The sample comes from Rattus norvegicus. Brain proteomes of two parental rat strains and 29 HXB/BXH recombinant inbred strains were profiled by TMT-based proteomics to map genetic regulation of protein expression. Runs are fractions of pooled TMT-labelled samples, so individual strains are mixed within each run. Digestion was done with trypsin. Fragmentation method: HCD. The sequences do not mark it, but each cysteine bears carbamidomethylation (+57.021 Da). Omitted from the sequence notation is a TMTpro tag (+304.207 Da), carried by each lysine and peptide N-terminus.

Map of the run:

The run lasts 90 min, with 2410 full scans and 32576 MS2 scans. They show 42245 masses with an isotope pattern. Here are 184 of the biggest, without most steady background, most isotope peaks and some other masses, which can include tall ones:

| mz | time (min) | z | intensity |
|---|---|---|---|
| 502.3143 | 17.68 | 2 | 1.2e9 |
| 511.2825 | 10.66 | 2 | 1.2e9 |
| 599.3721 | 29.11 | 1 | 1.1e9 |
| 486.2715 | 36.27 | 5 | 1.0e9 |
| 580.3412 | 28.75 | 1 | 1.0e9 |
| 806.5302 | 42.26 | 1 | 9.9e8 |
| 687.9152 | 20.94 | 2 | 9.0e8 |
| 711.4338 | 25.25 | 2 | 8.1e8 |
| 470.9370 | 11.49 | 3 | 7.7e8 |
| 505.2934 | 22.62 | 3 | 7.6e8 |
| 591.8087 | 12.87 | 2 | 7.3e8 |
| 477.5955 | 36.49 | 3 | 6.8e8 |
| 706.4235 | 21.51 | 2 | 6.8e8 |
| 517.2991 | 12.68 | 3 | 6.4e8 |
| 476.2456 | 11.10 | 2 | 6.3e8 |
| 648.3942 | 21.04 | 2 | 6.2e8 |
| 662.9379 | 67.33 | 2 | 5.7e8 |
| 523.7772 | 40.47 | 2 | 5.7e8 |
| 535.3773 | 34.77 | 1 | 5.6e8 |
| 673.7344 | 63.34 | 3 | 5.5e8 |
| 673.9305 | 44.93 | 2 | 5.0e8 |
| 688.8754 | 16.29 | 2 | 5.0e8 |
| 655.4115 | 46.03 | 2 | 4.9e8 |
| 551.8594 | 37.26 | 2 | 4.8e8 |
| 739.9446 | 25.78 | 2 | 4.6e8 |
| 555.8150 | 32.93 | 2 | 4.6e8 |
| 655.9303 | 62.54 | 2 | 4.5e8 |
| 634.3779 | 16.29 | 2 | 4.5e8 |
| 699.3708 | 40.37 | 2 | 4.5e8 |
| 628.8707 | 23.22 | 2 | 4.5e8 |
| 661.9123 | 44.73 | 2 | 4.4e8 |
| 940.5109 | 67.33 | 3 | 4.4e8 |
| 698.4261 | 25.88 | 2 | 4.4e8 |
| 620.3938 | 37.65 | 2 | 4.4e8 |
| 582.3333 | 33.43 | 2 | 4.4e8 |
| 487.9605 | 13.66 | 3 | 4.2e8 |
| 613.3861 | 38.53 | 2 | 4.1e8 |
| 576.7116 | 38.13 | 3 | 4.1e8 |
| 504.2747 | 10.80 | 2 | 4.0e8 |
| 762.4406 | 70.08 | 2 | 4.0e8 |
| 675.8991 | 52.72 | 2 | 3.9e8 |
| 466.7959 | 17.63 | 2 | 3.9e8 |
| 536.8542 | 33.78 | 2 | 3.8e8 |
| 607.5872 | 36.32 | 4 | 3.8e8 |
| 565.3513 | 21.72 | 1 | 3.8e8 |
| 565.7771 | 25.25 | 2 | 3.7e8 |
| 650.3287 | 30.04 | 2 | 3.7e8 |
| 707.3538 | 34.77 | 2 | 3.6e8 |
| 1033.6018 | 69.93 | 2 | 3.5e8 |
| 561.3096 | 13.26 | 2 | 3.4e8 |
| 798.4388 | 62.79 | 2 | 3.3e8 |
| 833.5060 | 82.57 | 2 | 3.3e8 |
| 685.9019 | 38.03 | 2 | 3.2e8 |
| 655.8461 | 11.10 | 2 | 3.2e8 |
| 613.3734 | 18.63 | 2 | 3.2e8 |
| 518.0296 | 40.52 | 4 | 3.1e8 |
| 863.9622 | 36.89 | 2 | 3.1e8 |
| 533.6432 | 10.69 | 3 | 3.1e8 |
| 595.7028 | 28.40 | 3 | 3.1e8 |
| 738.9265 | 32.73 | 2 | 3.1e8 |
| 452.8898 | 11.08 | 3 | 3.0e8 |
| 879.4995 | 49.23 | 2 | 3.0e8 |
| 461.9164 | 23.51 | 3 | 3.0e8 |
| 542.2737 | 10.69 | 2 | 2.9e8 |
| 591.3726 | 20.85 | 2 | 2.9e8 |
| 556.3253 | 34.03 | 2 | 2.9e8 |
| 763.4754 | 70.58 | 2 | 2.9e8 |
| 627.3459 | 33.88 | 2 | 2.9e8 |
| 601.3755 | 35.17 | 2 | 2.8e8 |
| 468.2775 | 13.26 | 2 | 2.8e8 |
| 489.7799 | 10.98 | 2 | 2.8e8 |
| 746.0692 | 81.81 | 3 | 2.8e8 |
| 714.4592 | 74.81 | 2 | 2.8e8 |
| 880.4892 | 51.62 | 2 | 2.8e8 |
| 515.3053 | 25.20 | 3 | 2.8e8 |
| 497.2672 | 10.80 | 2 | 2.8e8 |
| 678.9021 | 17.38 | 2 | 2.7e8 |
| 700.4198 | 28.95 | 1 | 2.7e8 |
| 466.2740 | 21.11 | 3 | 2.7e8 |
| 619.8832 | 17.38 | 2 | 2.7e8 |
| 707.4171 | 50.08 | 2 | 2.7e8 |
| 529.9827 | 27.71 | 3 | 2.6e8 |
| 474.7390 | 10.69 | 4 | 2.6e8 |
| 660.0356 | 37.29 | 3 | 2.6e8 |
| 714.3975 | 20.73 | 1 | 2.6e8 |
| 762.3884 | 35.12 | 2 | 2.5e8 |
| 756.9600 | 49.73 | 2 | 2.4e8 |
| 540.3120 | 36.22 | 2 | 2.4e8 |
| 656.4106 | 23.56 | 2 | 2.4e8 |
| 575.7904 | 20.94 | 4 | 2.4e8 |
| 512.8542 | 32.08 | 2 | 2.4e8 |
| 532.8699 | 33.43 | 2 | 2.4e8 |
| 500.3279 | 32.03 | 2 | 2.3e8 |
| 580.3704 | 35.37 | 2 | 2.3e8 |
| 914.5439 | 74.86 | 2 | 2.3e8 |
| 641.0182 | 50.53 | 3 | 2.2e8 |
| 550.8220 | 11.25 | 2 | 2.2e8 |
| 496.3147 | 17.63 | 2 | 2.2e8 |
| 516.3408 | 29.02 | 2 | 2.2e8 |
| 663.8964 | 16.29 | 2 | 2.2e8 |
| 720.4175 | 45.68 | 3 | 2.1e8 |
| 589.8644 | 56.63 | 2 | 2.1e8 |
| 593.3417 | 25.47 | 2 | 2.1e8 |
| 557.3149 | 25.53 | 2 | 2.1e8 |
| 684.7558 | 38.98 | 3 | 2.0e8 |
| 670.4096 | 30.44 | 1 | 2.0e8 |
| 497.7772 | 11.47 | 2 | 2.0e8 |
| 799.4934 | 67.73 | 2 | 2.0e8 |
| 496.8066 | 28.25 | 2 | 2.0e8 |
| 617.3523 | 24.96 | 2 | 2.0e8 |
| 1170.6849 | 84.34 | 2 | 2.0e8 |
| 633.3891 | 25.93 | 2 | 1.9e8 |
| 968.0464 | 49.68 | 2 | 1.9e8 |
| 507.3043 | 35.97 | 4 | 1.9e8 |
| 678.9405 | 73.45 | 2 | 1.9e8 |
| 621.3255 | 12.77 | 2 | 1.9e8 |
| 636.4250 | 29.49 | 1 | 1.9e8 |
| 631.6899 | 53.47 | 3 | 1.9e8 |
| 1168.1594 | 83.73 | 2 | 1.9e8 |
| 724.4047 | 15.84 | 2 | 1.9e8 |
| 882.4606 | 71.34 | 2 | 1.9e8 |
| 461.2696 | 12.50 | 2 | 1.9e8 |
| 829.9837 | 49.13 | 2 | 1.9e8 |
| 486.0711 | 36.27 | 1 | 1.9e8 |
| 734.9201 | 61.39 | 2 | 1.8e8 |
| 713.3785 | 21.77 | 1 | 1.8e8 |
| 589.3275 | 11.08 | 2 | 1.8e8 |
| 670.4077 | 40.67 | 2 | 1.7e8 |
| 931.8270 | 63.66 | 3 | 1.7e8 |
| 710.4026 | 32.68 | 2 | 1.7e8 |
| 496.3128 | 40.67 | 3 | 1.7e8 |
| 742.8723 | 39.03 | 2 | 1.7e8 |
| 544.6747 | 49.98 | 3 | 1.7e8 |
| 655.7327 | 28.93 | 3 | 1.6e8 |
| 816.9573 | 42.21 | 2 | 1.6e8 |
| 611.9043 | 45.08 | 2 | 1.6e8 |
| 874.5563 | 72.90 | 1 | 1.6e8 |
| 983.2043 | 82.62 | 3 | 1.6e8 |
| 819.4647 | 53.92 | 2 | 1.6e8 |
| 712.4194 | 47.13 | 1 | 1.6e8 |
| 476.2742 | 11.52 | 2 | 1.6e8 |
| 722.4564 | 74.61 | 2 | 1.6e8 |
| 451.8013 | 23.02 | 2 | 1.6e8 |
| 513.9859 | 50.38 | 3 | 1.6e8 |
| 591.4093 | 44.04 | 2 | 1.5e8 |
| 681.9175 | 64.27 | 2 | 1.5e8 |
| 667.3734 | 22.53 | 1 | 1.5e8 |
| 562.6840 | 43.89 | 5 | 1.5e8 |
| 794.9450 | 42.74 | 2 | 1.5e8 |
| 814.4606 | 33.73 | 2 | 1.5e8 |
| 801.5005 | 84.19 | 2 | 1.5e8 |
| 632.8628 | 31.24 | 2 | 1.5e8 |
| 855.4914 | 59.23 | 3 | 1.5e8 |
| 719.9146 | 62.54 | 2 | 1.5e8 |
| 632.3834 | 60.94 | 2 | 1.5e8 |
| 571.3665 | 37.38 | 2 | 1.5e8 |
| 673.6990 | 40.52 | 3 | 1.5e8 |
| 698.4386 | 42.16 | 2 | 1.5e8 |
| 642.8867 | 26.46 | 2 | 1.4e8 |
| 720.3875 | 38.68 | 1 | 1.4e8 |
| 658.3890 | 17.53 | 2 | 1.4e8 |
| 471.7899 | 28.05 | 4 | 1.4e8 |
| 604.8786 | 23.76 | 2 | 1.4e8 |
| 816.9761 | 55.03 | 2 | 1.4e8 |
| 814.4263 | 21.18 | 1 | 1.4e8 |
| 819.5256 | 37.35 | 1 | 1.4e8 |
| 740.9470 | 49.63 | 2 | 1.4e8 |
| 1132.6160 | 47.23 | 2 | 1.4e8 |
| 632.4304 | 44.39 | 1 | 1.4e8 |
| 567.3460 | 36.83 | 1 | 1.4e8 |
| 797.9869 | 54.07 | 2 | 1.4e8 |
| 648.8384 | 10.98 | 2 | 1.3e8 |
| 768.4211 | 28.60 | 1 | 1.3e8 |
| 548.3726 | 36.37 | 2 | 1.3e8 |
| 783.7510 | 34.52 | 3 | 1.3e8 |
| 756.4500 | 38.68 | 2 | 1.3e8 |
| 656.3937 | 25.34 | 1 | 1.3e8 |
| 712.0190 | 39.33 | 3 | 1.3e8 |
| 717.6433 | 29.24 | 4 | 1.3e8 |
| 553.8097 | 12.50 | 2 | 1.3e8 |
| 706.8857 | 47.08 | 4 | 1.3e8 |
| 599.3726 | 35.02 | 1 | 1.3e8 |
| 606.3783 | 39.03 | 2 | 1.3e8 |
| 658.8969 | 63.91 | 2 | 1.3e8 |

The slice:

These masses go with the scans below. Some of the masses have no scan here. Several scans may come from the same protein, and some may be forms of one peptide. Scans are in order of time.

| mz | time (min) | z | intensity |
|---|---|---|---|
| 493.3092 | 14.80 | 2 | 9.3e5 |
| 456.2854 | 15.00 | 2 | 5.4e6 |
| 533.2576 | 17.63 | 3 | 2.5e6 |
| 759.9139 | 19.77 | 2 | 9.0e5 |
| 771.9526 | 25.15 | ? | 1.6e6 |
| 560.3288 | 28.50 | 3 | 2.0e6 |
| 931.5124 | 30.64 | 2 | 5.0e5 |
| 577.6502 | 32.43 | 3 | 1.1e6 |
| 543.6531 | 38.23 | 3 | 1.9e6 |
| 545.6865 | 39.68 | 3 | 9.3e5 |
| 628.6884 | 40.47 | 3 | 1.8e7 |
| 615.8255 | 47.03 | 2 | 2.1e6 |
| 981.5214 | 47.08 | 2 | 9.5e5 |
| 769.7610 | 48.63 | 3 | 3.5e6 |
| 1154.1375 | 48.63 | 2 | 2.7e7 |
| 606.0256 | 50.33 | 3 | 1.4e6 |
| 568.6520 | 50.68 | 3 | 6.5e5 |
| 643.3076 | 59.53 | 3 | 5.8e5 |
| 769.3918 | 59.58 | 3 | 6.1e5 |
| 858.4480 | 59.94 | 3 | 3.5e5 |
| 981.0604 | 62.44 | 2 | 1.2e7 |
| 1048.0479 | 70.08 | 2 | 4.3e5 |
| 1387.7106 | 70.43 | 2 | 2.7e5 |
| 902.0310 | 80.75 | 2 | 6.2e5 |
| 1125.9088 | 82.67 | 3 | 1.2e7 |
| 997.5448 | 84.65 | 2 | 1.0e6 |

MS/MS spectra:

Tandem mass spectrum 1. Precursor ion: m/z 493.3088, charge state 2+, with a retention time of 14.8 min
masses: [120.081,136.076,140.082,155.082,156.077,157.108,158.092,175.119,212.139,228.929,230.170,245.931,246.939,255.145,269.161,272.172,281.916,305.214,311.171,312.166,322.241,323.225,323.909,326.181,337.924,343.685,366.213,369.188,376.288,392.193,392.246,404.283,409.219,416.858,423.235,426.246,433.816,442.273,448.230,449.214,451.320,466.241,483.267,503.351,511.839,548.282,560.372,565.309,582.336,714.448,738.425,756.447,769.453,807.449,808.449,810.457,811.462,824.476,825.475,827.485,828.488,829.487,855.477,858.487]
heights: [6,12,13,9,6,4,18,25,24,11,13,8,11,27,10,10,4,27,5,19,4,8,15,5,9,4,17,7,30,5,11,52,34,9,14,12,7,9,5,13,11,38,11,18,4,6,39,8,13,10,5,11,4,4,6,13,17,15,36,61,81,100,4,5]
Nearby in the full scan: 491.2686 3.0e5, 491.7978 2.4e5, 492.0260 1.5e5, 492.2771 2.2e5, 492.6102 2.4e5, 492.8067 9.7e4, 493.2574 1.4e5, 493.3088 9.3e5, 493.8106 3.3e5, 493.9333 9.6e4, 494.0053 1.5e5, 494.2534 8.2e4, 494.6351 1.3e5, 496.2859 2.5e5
Shortlist:
#1 VVGPGPR: near certain, 98%
Protein: RCG57798, isoform CRA_a (rCG_57798, A6JHL9)
Assigned peaks:
y1-H2O 157.108
y1-NH3 158.092
y1 175.119
y2-NH3 255.145
y2 272.172
cleaved tag 305.214
int VGPG 311.171
y3-NH3 312.166
a1 376.288
b1 404.283
y4-NH3 409.219
y4 426.246
y5-NH3 466.241
y5 483.267
b2 503.351
b3 560.372
y6-NH3 565.309
y6 582.336
b5 714.448

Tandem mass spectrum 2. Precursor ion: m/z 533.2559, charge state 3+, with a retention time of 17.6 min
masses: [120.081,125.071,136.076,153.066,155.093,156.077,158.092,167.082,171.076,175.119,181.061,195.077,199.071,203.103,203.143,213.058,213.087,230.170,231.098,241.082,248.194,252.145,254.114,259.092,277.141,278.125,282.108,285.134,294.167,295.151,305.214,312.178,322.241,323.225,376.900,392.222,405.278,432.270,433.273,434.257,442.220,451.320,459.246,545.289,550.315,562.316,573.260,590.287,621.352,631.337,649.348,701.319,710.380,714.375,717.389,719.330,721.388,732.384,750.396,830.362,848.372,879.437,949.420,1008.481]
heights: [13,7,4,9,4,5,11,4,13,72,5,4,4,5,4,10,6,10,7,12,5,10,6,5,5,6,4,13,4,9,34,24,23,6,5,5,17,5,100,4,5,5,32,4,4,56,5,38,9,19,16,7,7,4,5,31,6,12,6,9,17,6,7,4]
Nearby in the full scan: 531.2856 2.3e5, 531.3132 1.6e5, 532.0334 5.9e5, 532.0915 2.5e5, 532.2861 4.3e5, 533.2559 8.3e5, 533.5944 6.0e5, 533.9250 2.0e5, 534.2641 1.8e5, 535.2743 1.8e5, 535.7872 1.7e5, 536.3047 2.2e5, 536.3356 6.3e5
Shortlist:
#1 QESTEEMFHR: near certain, 99%
Protein: Guanine nucleotide exchange factor DBS (Mcf2l, Q63406)
Assigned peaks:
imm(F) 120.081
y1-NH3 158.092
y1 175.119
int TE-CO 203.103
int TE-H2O 213.087
int TE 231.098
int EE-H2O 241.082
int EE 259.092
int FH 285.134
y2-H2O 294.167
y2-NH3 295.151
cleaved tag 305.214
y2 312.178
a1 405.278
b1 433.273
y3-NH3 442.220
y3 459.246
b2-NH3 545.289
b2 562.316
y4-NH3 573.260
y4 590.287
a3 621.352
b3-H2O 631.337
b3 649.348
y5-H2O 701.319
y5 719.330
b4-H2O 732.384
b4 750.396
y6-H2O 830.362
y6 848.372
b5 879.437
y7 949.420
b6 1008.481

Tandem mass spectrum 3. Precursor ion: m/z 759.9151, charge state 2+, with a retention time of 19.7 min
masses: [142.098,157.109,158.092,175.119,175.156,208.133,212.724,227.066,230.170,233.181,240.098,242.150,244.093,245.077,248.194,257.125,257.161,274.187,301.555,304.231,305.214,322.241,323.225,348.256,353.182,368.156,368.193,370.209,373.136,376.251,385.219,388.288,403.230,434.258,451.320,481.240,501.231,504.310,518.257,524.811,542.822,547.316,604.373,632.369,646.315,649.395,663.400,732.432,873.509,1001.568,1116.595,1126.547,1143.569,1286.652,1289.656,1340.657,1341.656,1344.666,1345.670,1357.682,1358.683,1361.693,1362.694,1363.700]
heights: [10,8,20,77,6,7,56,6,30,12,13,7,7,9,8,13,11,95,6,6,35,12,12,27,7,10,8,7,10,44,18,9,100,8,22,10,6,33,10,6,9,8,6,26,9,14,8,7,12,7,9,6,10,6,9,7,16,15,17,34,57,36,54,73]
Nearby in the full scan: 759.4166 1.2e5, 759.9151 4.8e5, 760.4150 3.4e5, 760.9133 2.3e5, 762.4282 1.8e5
Shortlist:
#1 AQQQLQDEVR: near certain, 99%
Protein: Mitotic arrest deficient 1 like 1 (Mad1l1, A0A8I6A596)
Assigned peaks:
y1-H2O 157.109
y1-NH3 158.092
y1 175.119
int DE-H2O 227.066
int QL 242.150
int QD 244.093
int DE 245.077
int QQ 257.125
y2-NH3 257.161
y2 274.187
cleaved tag 305.214
a1 348.256
int QQL 370.209
int QDE 373.136
b1 376.251
y3-H2O 385.219
y3 403.230
y4-NH3 501.231
b2 504.310
y4 518.257
a3 604.373
b3 632.369
y5 646.315
b5 873.509
b6 1001.568
b7 1116.595
y9-NH3 1126.547
y9 1143.569

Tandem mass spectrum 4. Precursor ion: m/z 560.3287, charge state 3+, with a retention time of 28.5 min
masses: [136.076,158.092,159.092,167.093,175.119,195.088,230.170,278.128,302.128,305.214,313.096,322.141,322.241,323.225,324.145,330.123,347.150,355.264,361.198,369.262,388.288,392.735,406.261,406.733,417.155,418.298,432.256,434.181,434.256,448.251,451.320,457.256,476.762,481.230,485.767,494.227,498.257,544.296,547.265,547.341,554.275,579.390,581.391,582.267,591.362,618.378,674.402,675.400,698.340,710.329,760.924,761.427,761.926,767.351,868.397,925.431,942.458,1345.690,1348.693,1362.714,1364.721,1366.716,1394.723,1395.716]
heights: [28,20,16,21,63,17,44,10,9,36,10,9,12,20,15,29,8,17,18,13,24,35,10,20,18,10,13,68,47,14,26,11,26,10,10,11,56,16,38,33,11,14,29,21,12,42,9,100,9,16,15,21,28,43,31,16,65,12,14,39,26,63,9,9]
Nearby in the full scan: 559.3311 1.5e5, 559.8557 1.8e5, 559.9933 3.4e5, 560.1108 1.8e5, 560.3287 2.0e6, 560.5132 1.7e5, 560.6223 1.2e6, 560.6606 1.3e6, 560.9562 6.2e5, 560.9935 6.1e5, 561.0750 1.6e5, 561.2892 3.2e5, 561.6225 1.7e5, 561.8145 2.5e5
Shortlist:
#1 KPFAEHWR: near certain, 99%
Protein: Succinate dehydrogenase [ubiquinone] flavoprotein subunit, mitochondrial (Sdha, Q920L2)
Assigned peaks:
y1-NH3 158.092
imm(W) 159.092
y1 175.119
cleaved tag 305.214
y2 361.198
b1++ 369.262
y3-NH3 481.230
y3 498.257
b5++ 591.362
y5 698.340
y7-NH3 925.431
y7 942.458

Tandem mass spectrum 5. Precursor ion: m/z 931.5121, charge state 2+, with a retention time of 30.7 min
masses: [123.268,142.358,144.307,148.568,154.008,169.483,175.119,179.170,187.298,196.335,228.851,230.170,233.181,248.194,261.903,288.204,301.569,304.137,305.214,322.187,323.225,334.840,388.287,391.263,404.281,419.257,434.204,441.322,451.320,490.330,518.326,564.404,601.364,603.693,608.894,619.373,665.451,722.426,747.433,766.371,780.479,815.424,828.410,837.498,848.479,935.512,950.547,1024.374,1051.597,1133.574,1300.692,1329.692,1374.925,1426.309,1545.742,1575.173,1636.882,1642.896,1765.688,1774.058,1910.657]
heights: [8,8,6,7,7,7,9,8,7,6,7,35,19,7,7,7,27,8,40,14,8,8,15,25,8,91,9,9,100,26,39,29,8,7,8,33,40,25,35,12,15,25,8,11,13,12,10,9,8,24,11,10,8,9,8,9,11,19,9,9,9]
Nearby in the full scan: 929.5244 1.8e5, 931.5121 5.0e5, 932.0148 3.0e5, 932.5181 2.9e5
Shortlist:
#1 NVTQTSM(+15.99)DTLK: near certain, 99%
Protein: Rab3 GTPase-activating protein non-catalytic subunit (Rab3gap2, Q5U1Z0)
Assigned peaks:
cleaved tag 305.214
a1 391.263
b1 419.257
y1 451.320
a2 490.330
b2 518.326
y2 564.404
b3-H2O 601.364
b3 619.373
y3 665.451
b4 747.433
y4 780.479
b5 848.479
b6 935.512
y6-CH4SO 950.547
y7-CH4SO 1051.597
b8-CH4SO 1133.574

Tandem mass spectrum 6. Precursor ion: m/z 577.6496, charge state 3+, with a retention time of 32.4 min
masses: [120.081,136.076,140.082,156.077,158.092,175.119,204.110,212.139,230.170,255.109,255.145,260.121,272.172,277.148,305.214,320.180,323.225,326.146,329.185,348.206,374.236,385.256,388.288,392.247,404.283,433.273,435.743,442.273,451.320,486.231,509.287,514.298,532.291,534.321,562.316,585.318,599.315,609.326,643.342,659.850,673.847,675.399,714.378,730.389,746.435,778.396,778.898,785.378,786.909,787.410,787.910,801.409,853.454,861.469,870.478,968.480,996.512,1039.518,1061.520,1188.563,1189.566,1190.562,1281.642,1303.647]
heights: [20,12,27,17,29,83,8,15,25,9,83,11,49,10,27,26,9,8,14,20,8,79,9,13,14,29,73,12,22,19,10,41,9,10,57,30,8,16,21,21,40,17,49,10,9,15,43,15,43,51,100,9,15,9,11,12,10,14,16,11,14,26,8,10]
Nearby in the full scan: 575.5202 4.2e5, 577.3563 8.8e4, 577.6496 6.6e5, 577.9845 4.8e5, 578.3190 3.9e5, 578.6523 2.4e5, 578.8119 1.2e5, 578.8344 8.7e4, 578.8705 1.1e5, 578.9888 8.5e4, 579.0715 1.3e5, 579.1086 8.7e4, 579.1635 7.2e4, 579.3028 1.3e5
Shortlist:
#1 QELADRAEELPR: near certain, 99%
Protein: Spectrin, beta, non-erythrocytic 4 (Sptbn4, A0A0G2K677)
Assigned peaks:
y1-NH3 158.092
y1 175.119
y2-NH3 255.145
y2 272.172
cleaved tag 305.214
y3 385.256
b1 433.273
y7++ 435.743
int RAEE 486.231
b6++ 509.287
y4 514.298
a2 534.321
b2 562.316
y10++ 585.318
b8++ 609.326
y5 643.342
b9++ 673.847
b3 675.399
y6 714.378
b10++ 730.389
b4 746.435
y7-NH3 853.454
b5 861.469
y7 870.478
y8-NH3 968.480
y9-NH3 1039.518
y11-NH3 1281.642

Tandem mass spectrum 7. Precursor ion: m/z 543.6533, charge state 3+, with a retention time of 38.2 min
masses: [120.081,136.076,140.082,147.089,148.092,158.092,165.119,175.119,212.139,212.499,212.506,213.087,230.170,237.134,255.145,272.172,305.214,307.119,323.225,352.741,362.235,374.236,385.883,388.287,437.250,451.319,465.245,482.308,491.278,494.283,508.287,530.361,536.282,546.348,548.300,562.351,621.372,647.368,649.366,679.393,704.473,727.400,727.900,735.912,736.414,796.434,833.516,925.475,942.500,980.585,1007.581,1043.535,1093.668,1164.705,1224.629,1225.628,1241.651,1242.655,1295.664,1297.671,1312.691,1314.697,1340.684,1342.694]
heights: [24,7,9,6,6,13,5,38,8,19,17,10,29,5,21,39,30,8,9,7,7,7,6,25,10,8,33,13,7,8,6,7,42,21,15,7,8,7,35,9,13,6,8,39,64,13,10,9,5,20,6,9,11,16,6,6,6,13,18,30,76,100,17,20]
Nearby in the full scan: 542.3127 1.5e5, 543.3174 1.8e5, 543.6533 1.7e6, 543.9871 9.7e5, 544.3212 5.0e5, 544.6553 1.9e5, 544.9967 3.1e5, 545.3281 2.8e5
Shortlist:
#1 CALFEKPR: near certain, 99%
Protein: Unconventional myosin-Va (Myo5a, Q9QYF3)
Assigned peaks:
imm(F) 120.081
y1-NH3 158.092
y1 175.119
y2-NH3 255.145
y2 272.172
cleaved tag 305.214
y3++ 352.741
a1 437.250
b1 465.245
a2 508.287
b2 536.282
a3 621.372
b3 649.366
b6++ 679.393
y3 704.473
b4 796.434
y4 833.516
b5 925.475
y5 980.585
y6 1093.668
y7 1164.705

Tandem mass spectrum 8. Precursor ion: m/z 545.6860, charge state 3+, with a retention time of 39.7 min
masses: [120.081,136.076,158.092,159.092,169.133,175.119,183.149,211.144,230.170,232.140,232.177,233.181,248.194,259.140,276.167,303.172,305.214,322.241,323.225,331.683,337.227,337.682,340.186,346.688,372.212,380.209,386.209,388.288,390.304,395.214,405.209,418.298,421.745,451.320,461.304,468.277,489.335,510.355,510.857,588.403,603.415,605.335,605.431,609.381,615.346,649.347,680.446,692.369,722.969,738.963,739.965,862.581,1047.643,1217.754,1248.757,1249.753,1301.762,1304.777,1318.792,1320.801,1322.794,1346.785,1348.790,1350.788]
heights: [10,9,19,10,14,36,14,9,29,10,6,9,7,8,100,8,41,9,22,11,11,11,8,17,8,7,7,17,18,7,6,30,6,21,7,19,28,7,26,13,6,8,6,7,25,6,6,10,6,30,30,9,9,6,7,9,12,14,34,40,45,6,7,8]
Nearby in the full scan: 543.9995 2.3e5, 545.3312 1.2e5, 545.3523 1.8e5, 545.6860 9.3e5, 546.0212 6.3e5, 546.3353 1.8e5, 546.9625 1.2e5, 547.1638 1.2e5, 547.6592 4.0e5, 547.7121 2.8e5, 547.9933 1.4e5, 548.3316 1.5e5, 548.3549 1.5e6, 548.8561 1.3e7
Shortlist:
#1 LAVKPIETR: near certain, 99%
Protein: NEFA-interacting nuclear protein NIP30 (Psme3ip1, Q6AY90)
Assigned peaks:
y1-NH3 158.092
y1 175.119
y2-NH3 259.140
y2 276.167
cleaved tag 305.214
int PIE 340.186
a1 390.304
y3 405.209
b1 418.298
b2 489.335
b4++ 510.857
b3 588.403
int AVK 603.415
y8++ 609.381
y5 615.346
b7++ 680.446
y6 1047.643
y8 1217.754

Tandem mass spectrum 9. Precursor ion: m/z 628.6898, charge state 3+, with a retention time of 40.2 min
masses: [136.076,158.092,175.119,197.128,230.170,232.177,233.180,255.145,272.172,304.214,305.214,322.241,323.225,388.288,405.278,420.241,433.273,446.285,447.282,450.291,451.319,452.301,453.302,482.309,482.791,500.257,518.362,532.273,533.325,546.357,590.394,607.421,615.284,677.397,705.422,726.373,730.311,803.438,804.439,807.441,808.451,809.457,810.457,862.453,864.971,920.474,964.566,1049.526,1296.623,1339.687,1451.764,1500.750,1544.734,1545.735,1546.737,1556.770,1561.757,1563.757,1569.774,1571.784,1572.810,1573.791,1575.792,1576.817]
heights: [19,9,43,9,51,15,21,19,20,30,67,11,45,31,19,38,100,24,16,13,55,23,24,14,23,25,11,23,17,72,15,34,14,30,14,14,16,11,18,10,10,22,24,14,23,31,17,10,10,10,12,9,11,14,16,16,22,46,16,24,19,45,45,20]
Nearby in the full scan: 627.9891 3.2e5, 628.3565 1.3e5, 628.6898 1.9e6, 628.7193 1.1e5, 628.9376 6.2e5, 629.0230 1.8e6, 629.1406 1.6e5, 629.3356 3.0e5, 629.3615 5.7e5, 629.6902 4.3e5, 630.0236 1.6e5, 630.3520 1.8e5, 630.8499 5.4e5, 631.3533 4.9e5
Shortlist:
#1 QLMQDELDRK: near certain, 99%
Protein: Unconventional myosin-Va (Myo5a, Q9QYF3)
Assigned peaks:
y2++ 304.214
cleaved tag 305.214
a1 405.278
b1 433.273
y1 451.319
y5++ 482.791
a2 518.362
b2 546.357
y2-NH3 590.394
y2 607.421
b3 677.397
y3-NH3 705.422
b5 920.474
y5 964.566
b6 1049.526

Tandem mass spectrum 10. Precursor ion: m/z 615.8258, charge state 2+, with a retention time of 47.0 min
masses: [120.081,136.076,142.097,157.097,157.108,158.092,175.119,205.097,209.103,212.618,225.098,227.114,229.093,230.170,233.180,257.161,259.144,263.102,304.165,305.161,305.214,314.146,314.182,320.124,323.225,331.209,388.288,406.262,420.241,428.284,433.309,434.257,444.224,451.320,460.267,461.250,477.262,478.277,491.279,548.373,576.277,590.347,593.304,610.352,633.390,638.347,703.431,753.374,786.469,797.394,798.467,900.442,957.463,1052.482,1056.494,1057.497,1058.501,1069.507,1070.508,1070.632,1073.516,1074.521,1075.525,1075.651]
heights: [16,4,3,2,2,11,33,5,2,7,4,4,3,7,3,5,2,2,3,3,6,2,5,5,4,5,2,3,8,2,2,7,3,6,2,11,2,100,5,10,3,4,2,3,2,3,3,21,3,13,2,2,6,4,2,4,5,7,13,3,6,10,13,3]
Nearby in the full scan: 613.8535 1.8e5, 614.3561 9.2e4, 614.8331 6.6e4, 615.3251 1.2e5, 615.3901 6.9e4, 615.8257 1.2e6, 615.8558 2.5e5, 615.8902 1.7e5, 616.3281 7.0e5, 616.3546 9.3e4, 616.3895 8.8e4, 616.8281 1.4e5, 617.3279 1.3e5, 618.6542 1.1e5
Shortlist:
#1 EGFDFGVR: near certain, 99%
Protein: Lysosomal-trafficking regulator (Lyst, A0A8I6B436)
Assigned peaks:
imm(F) 120.081
int GV 157.097
y1-H2O 157.108
y1-NH3 158.092
y1 175.119
int GF 205.097
y2-NH3 257.161
int FD 263.102
int FGV 304.165
cleaved tag 305.214
y3-NH3 314.182
int GFD 320.124
y3 331.209
a1 406.262
b1 434.257
y4-H2O 460.267
y4-NH3 461.250
y4 478.277
b2 491.279
y5-NH3 576.277
y5 593.304
a3 610.352
b3 638.347
b4 753.374
y7 797.394
b5 900.442
b6 957.463

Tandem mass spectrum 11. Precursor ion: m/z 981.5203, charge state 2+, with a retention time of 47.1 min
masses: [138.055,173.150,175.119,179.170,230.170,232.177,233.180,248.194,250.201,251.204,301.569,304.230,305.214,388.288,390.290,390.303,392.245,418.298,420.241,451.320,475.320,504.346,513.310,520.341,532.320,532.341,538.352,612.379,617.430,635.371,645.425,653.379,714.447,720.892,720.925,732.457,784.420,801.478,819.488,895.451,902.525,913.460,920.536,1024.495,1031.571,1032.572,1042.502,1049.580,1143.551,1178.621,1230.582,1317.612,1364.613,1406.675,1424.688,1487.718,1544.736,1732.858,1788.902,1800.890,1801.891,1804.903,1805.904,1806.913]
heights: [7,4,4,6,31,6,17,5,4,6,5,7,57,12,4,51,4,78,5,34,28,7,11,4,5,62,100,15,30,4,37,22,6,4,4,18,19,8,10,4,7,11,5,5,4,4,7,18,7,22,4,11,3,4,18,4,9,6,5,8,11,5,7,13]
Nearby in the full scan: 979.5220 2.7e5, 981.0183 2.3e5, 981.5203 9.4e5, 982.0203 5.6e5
Shortlist:
#1 LGGISSTEEMDSK: near certain, 99%
Protein: E3 ubiquitin-protein ligase BRE1B (Rnf40, Q8CJB9)
Assigned peaks:
cleaved tag 305.214
a1 390.303
b1 418.298
y1 451.320
b2 475.320
a3 504.346
y2-H2O 520.341
b3 532.341
y2 538.352
a4 617.430
y3-H2O 635.371
b4 645.425
y3 653.379
b5-H2O 714.447
b5 732.457
y4 784.420
b6-H2O 801.478
b6 819.488
y5-H2O 895.451
b7-H2O 902.525
y5 913.460
b7 920.536
y6-H2O 1024.495
b8-H2O 1031.571
b8-H2O 13C 1032.572
y6 1042.502
b8 1049.580
y7 1143.551
b9 1178.621
y8 1230.582
y9 1317.612
b11-H2O 1406.675
b11 1424.688
y11 1487.718
y12 1544.736

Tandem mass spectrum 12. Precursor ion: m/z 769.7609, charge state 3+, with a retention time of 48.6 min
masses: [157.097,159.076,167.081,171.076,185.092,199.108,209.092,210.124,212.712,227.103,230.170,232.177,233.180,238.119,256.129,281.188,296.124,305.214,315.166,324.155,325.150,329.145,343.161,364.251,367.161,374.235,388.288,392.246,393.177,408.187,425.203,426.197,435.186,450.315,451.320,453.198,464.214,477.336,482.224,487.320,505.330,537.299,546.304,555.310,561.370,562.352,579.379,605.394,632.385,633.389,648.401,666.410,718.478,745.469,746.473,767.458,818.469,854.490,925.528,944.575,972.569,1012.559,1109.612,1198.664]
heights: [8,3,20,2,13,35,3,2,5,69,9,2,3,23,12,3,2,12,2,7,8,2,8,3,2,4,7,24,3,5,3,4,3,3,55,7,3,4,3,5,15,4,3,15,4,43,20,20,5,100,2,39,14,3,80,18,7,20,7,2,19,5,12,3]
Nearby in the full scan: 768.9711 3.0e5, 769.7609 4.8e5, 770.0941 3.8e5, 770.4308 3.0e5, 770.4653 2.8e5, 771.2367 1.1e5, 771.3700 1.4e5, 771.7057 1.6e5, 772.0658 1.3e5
Shortlist:
#1 SIGALPEPEPSASTSQK: near certain, 99%
Protein: G protein-regulated inducer of neurite outgrowth 1 (Gprin1, A0A8I6AJM0)
Assigned peaks:
int PS-CO 157.097
int SA 159.076
int PS-H2O 167.081
int PS 185.092
int PE-CO 199.108
int PE-H2O 209.092
int PE 227.103
int PSA-H2O 238.119
int PSA 256.129
cleaved tag 305.214
int PEP 324.155
int PSAS 343.161
a1 364.251
b1 392.246
y1 451.320
int PEPE 453.198
a2 477.336
int PEPSA 482.224
b2-H2O 487.320
b2 505.330
y8-H2O++ 546.304
y8++ 555.310
y2-H2O 561.370
b3 562.352
y2 579.379
a4 605.394
b4 633.389
y3-H2O 648.401
y3 666.410
a5 718.478
b5 746.473
y4 767.458
y5 854.490
y6 925.528
a7 944.575
b7 972.569
y7 1012.559
y8 1109.612
b9 1198.664

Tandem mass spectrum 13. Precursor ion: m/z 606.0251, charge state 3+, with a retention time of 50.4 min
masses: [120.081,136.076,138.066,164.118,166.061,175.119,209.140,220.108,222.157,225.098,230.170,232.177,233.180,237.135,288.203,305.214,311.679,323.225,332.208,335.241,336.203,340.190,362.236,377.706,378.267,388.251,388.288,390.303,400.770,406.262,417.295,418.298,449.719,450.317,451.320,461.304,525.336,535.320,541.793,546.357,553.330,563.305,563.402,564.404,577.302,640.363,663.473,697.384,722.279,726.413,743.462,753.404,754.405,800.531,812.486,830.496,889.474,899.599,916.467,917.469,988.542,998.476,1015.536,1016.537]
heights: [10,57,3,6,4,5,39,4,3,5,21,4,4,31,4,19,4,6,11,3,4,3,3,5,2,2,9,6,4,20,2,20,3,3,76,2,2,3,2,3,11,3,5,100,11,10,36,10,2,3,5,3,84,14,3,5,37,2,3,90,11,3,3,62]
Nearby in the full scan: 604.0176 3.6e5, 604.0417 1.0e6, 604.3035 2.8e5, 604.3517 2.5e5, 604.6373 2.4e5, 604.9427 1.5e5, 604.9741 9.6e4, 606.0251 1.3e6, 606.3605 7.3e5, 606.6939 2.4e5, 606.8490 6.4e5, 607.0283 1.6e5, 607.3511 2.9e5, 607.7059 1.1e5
Shortlist:
#1 TFSGGYVHVLK: near certain, 99%
Protein: Spermatogenesis associated 2-like (Spata2L, A0ABK0M6R4)
Assigned peaks:
imm(F) 120.081
imm(Y) 136.076
int VH-CO 209.140
int VH 237.135
cleaved tag 305.214
int VHV 336.203
a1 378.267
y4++ 400.770
b1 406.262
y1 451.320
a2 525.336
b2-H2O 535.320
b2 553.330
y2 564.404
b8++ 577.302
b3 640.363
y3 663.473
b4 697.384
a5 726.413
b5 754.405
y4 800.531
a6 889.474
y5 899.599
b6 917.469
a7 988.542
b7 1016.537

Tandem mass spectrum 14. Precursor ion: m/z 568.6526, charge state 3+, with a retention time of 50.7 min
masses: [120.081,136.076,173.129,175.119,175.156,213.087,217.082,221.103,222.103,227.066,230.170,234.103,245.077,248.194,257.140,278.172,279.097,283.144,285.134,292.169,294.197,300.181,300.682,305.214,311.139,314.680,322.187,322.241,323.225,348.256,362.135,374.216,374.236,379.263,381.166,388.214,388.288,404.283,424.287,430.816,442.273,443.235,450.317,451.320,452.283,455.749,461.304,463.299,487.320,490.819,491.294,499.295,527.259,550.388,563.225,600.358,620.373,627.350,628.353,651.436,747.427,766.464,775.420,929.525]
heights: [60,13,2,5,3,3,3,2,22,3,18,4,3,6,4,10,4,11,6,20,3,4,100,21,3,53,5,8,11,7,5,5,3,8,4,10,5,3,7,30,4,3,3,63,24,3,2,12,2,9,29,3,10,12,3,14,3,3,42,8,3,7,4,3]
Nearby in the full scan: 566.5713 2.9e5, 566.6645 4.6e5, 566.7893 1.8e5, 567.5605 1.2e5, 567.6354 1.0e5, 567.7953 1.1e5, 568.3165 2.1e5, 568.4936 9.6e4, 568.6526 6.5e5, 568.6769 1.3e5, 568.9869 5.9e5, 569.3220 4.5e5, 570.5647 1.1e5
Shortlist:
#1 WHFYDTVK: near certain, 99%
Protein: Succinate dehydrogenase [ubiquinone] flavoprotein subunit, mitochondrial (Sdha, Q920L2)
Assigned peaks:
imm(F) 120.081
imm(Y) 136.076
int DT 217.082
int HF-CO 257.140
int YD 279.097
int FY-CO 283.144
int HF 285.134
cleaved tag 305.214
int FY 311.139
b2++ 314.680
b3++ 388.214
y1 451.320
a1 463.299
b1 491.294
b5++ 527.259
y2 550.388
int HFYD 563.225
a2 600.358
b2 628.353
y3 651.436
a3 747.427
y4 766.464
b3 775.420
y5 929.525

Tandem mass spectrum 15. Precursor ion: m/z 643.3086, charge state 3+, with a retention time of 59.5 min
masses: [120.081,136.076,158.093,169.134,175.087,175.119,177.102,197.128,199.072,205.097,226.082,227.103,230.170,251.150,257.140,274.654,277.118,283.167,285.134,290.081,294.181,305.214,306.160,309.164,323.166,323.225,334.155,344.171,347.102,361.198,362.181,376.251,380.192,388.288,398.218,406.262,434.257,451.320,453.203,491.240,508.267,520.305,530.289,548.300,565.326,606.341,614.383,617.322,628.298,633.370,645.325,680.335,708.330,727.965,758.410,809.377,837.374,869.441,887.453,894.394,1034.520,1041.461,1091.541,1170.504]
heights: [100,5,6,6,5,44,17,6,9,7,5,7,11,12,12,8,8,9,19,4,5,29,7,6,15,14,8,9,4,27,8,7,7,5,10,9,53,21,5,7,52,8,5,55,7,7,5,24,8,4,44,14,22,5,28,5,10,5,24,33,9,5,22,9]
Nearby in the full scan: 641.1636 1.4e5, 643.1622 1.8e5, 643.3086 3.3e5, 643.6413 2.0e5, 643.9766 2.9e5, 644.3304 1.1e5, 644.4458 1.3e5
Shortlist:
#1 ENCEGFELHFWR: near certain, 99%
Protein: Testin (Tes, Q2LAP6)
Assigned peaks:
imm(F) 120.081
y1-NH3 158.093
y1 175.119
int GF-CO 177.102
int GF 205.097
int LH 251.150
int HF-CO 257.140
int FE 277.118
int HF 285.134
int CE 290.081
cleaved tag 305.214
int FW-CO 306.160
y4++ 323.166
int FW 334.155
y2-NH3 344.171
int CEG 347.102
y2 361.198
int ELH-H2O 362.181
int ELH 380.192
int LHF 398.218
a1 406.262
b1 434.257
y3-NH3 491.240
y3 508.267
a2 520.305
b2-H2O 530.289
b2 548.300
y4-NH3 628.298
y4 645.325
a3 680.335
b3 708.330
y5 758.410
a4 809.377
b4 837.374
y6-H2O 869.441
y6 887.453
b5 894.394
y7 1034.520
b6 1041.461
y8 1091.541
b7 1170.504

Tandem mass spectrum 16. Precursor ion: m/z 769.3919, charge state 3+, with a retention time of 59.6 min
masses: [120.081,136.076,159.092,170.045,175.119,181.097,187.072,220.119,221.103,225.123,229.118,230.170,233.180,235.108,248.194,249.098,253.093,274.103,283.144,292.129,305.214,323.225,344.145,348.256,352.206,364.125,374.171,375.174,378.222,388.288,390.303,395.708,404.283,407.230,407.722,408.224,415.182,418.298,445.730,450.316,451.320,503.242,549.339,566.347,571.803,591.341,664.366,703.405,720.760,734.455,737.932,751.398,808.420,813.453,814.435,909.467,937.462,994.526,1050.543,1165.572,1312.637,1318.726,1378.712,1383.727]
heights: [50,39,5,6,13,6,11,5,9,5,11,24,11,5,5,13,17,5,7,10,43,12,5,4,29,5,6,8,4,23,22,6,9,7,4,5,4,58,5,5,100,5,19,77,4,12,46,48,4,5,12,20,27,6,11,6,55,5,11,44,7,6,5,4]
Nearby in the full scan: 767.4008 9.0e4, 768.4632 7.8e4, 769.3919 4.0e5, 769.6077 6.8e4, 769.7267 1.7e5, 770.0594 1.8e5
Shortlist:
#1 IMDSGELDFYQHDK: near certain, 99%
Protein: Glucocorticoid modulatory element-binding protein 2 (Gmeb2, O88873)
Assigned peaks:
imm(F) 120.081
imm(Y) 136.076
int GE 187.072
int LD 229.118
int HD 253.093
int SGE 274.103
int YQ 292.129
cleaved tag 305.214
y3++ 352.206
a1 390.303
y4-H2O++ 407.230
y4-NH3++ 407.722
int GELD 415.182
b1 418.298
y1 451.320
b2 549.339
y2 566.347
b3 664.366
y3 703.405
b4 751.398
b5 808.420
y4-H2O 813.453
y4-NH3 814.435
a6 909.467
b6 937.462
y5 994.526
b7 1050.543
b8 1165.572
b9 1312.637

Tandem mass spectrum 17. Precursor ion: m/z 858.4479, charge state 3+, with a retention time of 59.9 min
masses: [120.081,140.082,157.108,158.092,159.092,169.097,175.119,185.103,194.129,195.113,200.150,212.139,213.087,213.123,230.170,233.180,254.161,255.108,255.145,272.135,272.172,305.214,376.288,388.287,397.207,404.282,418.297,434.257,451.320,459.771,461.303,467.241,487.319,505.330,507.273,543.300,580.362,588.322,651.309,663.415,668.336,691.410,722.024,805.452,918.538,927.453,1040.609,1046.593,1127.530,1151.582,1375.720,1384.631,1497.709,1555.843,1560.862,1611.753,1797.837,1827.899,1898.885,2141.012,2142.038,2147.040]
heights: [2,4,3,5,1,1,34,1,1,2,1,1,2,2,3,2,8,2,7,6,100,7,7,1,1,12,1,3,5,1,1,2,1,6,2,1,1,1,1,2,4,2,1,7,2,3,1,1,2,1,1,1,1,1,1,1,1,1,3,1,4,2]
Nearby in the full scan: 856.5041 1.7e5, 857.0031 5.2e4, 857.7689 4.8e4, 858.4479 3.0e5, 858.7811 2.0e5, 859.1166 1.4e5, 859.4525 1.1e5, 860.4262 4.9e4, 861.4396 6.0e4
Shortlist:
#1 VTWNLQEAEASTPALDRDPR: near certain, 99%
Protein: PHD and RING finger domain-containing protein 1 (Phrf1, Q63625)
Assigned peaks:
y1-H2O 157.108
y1-NH3 158.092
imm(W) 159.092
int PA 169.097
y1 175.119
int DP 213.087
y2-H2O 254.161
y2-NH3 255.145
int DR 272.135
y2 272.172
cleaved tag 305.214
a1 376.288
int PALD 397.207
b1 404.282
b2-H2O 487.319
b2 505.330
y4 543.300
a3 663.415
int PALDRD 668.336
b3 691.410
b4 805.452
b5 918.538
b6 1046.593
b18++ 1151.582
b9 1375.720

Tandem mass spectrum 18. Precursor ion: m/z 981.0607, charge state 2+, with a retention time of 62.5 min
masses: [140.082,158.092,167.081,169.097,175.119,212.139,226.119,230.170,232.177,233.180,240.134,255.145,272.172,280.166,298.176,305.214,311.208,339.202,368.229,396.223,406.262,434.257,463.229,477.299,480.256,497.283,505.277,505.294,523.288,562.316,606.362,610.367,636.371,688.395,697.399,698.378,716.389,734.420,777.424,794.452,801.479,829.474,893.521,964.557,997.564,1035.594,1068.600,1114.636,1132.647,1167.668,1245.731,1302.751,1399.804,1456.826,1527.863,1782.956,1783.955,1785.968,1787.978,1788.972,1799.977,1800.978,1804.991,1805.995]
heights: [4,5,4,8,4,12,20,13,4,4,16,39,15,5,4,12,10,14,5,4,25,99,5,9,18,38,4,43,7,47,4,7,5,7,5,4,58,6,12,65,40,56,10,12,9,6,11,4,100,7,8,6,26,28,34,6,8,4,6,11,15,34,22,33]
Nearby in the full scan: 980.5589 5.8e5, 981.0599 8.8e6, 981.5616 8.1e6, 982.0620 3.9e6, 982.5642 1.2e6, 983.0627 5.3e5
Shortlist:
#1 EAGPGLPAAVPSLPQPR: near certain, 99%
Protein: Spectrin, beta, non-erythrocytic 4 (Sptbn4, A0A0G2K677)
Assigned peaks:
y1-NH3 158.092
int PA 169.097
y1 175.119
int PQ 226.119
int PAA 240.134
y2-NH3 255.145
y2 272.172
int PSL-H2O 280.166
int PSL 298.176
cleaved tag 305.214
int LPQ 339.202
a1 406.262
b1 434.257
a2 477.299
y4-NH3 480.256
y4 497.283
b2 505.294
int PSLPQ 523.288
b3 562.316
y5 610.367
a5 688.395
y6 697.399
b5-H2O 698.378
b5 716.389
y7-NH3 777.424
y7 794.452
a6 801.479
b6 829.474
y8 893.521
y9 964.557
b8 997.564
y10 1035.594
b9 1068.600
y11-H2O 1114.636
y11 1132.647
b10 1167.668
y12 1245.731
y13 1302.751
y14 1399.804
y15 1456.826
y16 1527.863

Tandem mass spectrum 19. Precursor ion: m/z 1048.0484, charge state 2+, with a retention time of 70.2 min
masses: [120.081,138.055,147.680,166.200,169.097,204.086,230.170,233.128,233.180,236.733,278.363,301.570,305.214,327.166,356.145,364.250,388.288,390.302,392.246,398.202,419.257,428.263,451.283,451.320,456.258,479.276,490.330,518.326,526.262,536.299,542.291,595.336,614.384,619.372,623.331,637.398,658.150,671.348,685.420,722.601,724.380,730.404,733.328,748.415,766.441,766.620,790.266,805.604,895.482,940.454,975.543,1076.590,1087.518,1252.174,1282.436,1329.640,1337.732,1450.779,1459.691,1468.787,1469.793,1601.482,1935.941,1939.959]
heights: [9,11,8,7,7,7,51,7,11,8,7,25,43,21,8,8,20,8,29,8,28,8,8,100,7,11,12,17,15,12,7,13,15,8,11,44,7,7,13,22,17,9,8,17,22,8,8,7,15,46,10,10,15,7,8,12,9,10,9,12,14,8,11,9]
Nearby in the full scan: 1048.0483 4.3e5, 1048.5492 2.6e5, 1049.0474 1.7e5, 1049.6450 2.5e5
Shortlist:
#1 SSGSTTDFLEEWK: near certain, 99%
Protein: PRKC apoptosis WT1 regulator protein (Pawr, Q62627)
Assigned peaks:
imm(F) 120.081
cleaved tag 305.214
a1 364.250
b1 392.246
a2 451.283
y1 451.320
b2 479.276
b3 536.299
a4 595.336
b4 623.331
y2 637.398
b5 724.380
y3 766.441
y4 895.482
b7 940.454
b8 1087.518
b10 1329.640

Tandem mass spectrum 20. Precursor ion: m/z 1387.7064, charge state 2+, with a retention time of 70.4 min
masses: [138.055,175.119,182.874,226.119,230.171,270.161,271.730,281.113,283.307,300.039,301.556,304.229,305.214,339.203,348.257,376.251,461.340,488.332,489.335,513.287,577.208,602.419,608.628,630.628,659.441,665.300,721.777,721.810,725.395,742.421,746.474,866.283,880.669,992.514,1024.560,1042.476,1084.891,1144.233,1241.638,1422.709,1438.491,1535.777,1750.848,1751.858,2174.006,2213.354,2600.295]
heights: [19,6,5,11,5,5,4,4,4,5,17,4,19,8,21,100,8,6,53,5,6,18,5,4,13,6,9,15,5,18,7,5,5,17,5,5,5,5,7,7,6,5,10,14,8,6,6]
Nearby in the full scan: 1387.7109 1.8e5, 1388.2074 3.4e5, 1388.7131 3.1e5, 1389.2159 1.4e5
Shortlist:
#1 AILGSYDSELTQAEYSPQLTQR: very likely, 90%
Protein: Mitotic arrest deficient 1 like 1 (Mad1l1, A0A8I6A596)
Assigned peaks:
y1 175.119
int PQ 226.119
cleaved tag 305.214
int PQL 339.203
a1 348.257
b1 376.251
a2 461.340
b2 489.335
b3 602.419
b4 659.441
y6-NH3 725.395
y6 742.421
b5 746.474
y8 992.514
b7 1024.560
y15 1750.848
y15 13C 1751.858
b21 2600.295

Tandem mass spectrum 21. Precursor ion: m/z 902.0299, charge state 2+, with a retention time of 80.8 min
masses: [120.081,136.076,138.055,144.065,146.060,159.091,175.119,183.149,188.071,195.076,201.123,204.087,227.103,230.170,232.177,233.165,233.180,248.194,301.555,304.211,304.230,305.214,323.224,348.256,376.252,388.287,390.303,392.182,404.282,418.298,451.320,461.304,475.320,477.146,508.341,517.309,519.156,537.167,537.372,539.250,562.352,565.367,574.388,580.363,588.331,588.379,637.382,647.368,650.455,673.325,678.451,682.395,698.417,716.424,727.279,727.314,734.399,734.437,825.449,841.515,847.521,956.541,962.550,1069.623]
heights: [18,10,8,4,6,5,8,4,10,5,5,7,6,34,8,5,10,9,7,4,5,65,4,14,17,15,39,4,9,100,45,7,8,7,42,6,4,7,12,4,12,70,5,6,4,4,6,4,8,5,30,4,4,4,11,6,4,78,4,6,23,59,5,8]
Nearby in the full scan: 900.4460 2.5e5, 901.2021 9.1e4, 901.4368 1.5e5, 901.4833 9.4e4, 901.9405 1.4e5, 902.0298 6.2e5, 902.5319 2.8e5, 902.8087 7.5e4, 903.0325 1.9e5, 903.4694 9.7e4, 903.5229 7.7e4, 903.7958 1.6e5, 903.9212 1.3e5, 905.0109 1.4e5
Shortlist:
#1 LFLYDLPEGK: near certain, 99%
Protein: Serine/threonine-protein kinase MRCK beta (Cdc42bpb, Q7TT49)
Assigned peaks:
imm(F) 120.081
imm(Y) 136.076
int PE 227.103
cleaved tag 305.214
a1 390.303
int LYD 392.182
b1 418.298
y1 451.320
y2 508.341
a2 537.372
int FLYD 539.250
b2 565.367
y3 637.382
a3 650.455
b3 678.451
y4-H2O 716.424
y4 734.437
b4 841.515
y5 847.521
b5 956.541
y6 962.550
b6 1069.623

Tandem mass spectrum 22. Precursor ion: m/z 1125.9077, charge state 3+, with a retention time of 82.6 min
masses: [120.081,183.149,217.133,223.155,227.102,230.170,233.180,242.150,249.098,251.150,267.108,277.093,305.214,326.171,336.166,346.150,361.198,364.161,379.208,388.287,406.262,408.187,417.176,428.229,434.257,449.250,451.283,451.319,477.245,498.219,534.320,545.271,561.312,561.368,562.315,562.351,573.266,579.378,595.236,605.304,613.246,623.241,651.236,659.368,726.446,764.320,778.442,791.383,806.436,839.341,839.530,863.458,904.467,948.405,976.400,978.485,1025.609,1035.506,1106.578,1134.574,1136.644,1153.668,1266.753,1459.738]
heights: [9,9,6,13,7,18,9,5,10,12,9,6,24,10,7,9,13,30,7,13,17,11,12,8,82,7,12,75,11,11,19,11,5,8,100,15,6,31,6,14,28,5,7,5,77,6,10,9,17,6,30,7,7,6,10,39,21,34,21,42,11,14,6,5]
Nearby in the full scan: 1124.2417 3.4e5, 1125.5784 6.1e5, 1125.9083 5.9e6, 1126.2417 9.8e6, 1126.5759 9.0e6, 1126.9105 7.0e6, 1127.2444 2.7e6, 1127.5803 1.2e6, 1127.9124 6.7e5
Shortlist:
#1 EQPFGDGVPLDGDDPEHIQWIFQK: near certain, 99%
Protein: NEDD8-activating enzyme E1 catalytic subunit (Uba3, Q99MI7)
Assigned peaks:
imm(F) 120.081
int HI-CO 223.155
int PE 227.102
int IQ 242.150
int EH-H2O 249.098
int HI 251.150
int EH 267.108
cleaved tag 305.214
int PLD 326.171
int PEH-H2O 346.150
int PEH 364.161
int HIQ 379.208
a1 406.262
int PFGD 417.176
int IQW 428.229
b1 434.257
y1 451.319
int PEHI 477.245
int PLDGD 498.219
a2 534.320
y2-H2O 561.368
b2 562.315
y2-NH3 562.351
int PFGDGV 573.266
y2 579.378
int PEHIQ 605.304
int PLDGDD 613.246
b3 659.368
y3 726.446
a4 778.442
int PEHIQW 791.383
b4 806.436
y4 839.530
b5 863.458
b6 978.485
y5 1025.609
b7 1035.506
a8 1106.578
b8 1134.574
y6-NH3 1136.644
y6 1153.668
y7 1266.753
b11 1459.738

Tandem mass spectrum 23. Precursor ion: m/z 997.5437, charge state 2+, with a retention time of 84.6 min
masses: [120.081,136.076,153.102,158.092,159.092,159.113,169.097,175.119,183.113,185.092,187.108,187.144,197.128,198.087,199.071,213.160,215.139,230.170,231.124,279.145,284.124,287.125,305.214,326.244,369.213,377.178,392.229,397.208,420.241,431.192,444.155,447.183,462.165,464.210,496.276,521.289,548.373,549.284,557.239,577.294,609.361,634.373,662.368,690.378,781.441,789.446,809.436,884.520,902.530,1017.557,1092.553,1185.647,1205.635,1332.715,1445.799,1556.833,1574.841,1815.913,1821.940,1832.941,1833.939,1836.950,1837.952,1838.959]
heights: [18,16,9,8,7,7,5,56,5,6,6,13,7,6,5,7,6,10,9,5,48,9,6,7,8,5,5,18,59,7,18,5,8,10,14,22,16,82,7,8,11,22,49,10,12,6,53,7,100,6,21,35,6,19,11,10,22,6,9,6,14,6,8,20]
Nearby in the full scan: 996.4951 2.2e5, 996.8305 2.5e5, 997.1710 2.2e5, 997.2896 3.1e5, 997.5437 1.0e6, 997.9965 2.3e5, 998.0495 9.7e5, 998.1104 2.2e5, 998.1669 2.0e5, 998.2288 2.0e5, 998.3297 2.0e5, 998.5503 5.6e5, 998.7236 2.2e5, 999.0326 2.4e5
Shortlist:
#1 DEIFPADLVLLSSDR: near certain, 99%
Protein: Phospholipid-transporting ATPase (Atp11b, A0A8I6ATU1)
Assigned peaks:
imm(F) 120.081
y1-NH3 158.092
int PA 169.097
y1 175.119
int LV 213.160
int PAD 284.124
cleaved tag 305.214
int LVL 326.244
y3 377.178
int PADL 397.208
b1 420.241
int FPAD 431.192
y4-NH3 447.183
y4 464.210
int PADLV 496.276
a2 521.289
b2 549.284
y5 577.294
int PADLVL 609.361
a3 634.373
b3 662.368
y6 690.378
a4 781.441
y7 789.446
b4 809.436
y8-H2O 884.520
y8 902.530
y9 1017.557
b7 1092.553
y11 1185.647
b8 1205.635
y12 1332.715
y13 1445.799
y14-H2O 1556.833
y14 1574.841

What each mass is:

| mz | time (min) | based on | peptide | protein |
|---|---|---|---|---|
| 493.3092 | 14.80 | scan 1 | VVGPGPR | RCG57798, isoform CRA_a (A6JHL9) |
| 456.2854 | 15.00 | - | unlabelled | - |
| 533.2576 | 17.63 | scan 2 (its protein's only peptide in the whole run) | QESTEEMFHR | Mcf2l (rests on one peptide) |
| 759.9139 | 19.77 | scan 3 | AQQQLQDEVR | Mad1l1 |
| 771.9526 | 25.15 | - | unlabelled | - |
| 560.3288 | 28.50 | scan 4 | KPFAEHWR | Sdha |
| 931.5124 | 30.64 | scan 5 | NVTQTSM(+15.99)DTLK | Rab3gap2 |
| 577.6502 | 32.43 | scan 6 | QELADRAEELPR | Sptbn4 |
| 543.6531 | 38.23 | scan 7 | CALFEKPR | Myo5a |
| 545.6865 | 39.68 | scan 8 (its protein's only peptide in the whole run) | LAVKPIETR | Psme3ip1 (rests on one peptide) |
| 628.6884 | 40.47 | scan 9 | QLMQDELDRK | Myo5a |
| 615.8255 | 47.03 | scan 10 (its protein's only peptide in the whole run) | EGFDFGVR | Lyst (rests on one peptide) |
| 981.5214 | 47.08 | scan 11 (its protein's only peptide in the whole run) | LGGISSTEEMDSK | Rnf40 (rests on one peptide) |
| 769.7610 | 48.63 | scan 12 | SIGALPEPEPSASTSQK | Gprin1 |
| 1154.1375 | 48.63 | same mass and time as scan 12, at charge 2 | SIGALPEPEPSASTSQK | Gprin1 |
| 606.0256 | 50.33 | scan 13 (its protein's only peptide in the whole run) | TFSGGYVHVLK | Spata2L (rests on one peptide) |
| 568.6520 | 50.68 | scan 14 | WHFYDTVK | Sdha |
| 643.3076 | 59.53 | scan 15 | ENCEGFELHFWR | Tes |
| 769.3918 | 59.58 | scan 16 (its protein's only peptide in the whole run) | IMDSGELDFYQHDK | Gmeb2 (rests on one peptide) |
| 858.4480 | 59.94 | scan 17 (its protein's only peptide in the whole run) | VTWNLQEAEASTPALDRDPR | Phrf1 (rests on one peptide) |
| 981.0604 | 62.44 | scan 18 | EAGPGLPAAVPSLPQPR | Sptbn4 |
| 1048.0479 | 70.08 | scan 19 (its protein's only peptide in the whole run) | SSGSTTDFLEEWK | Pawr (rests on one peptide) |
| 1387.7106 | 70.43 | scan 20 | AILGSYDSELTQAEYSPQLTQR | Mad1l1 |
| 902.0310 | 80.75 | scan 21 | LFLYDLPEGK | Cdc42bpb |
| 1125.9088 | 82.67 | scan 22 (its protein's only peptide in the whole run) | EQPFGDGVPLDGDDPEHIQWIFQK | Uba3 (rests on one peptide) |
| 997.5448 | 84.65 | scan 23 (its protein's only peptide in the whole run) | DEIFPADLVLLSSDR | Atp11b (rests on one peptide) |

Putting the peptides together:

- Scans 3 and 20: 2 peptides of Mitotic arrest deficient 1 like 1 (Mad1l1, A0A8I6A596). These scans cover residues 414-423 and 462-483 of its 766 residues.
- Scans 4 and 14: 2 peptides of Succinate dehydrogenase [ubiquinone] flavoprotein subunit, mitochondrial (Sdha, Q920L2). These scans cover residues 113-120 and 608-615 of its 656 residues.
- Scans 6 and 18: 2 peptides of Spectrin, beta, non-erythrocytic 4 (Sptbn4, A0A0G2K677). These scans cover residues 2278-2289 and 2378-2394 of its 2609 residues.
- Scans 7 and 9: 2 peptides of Unconventional myosin-Va (Myo5a, Q9QYF3). These scans cover residues 535-542 and 1170-1179 of its 1828 residues.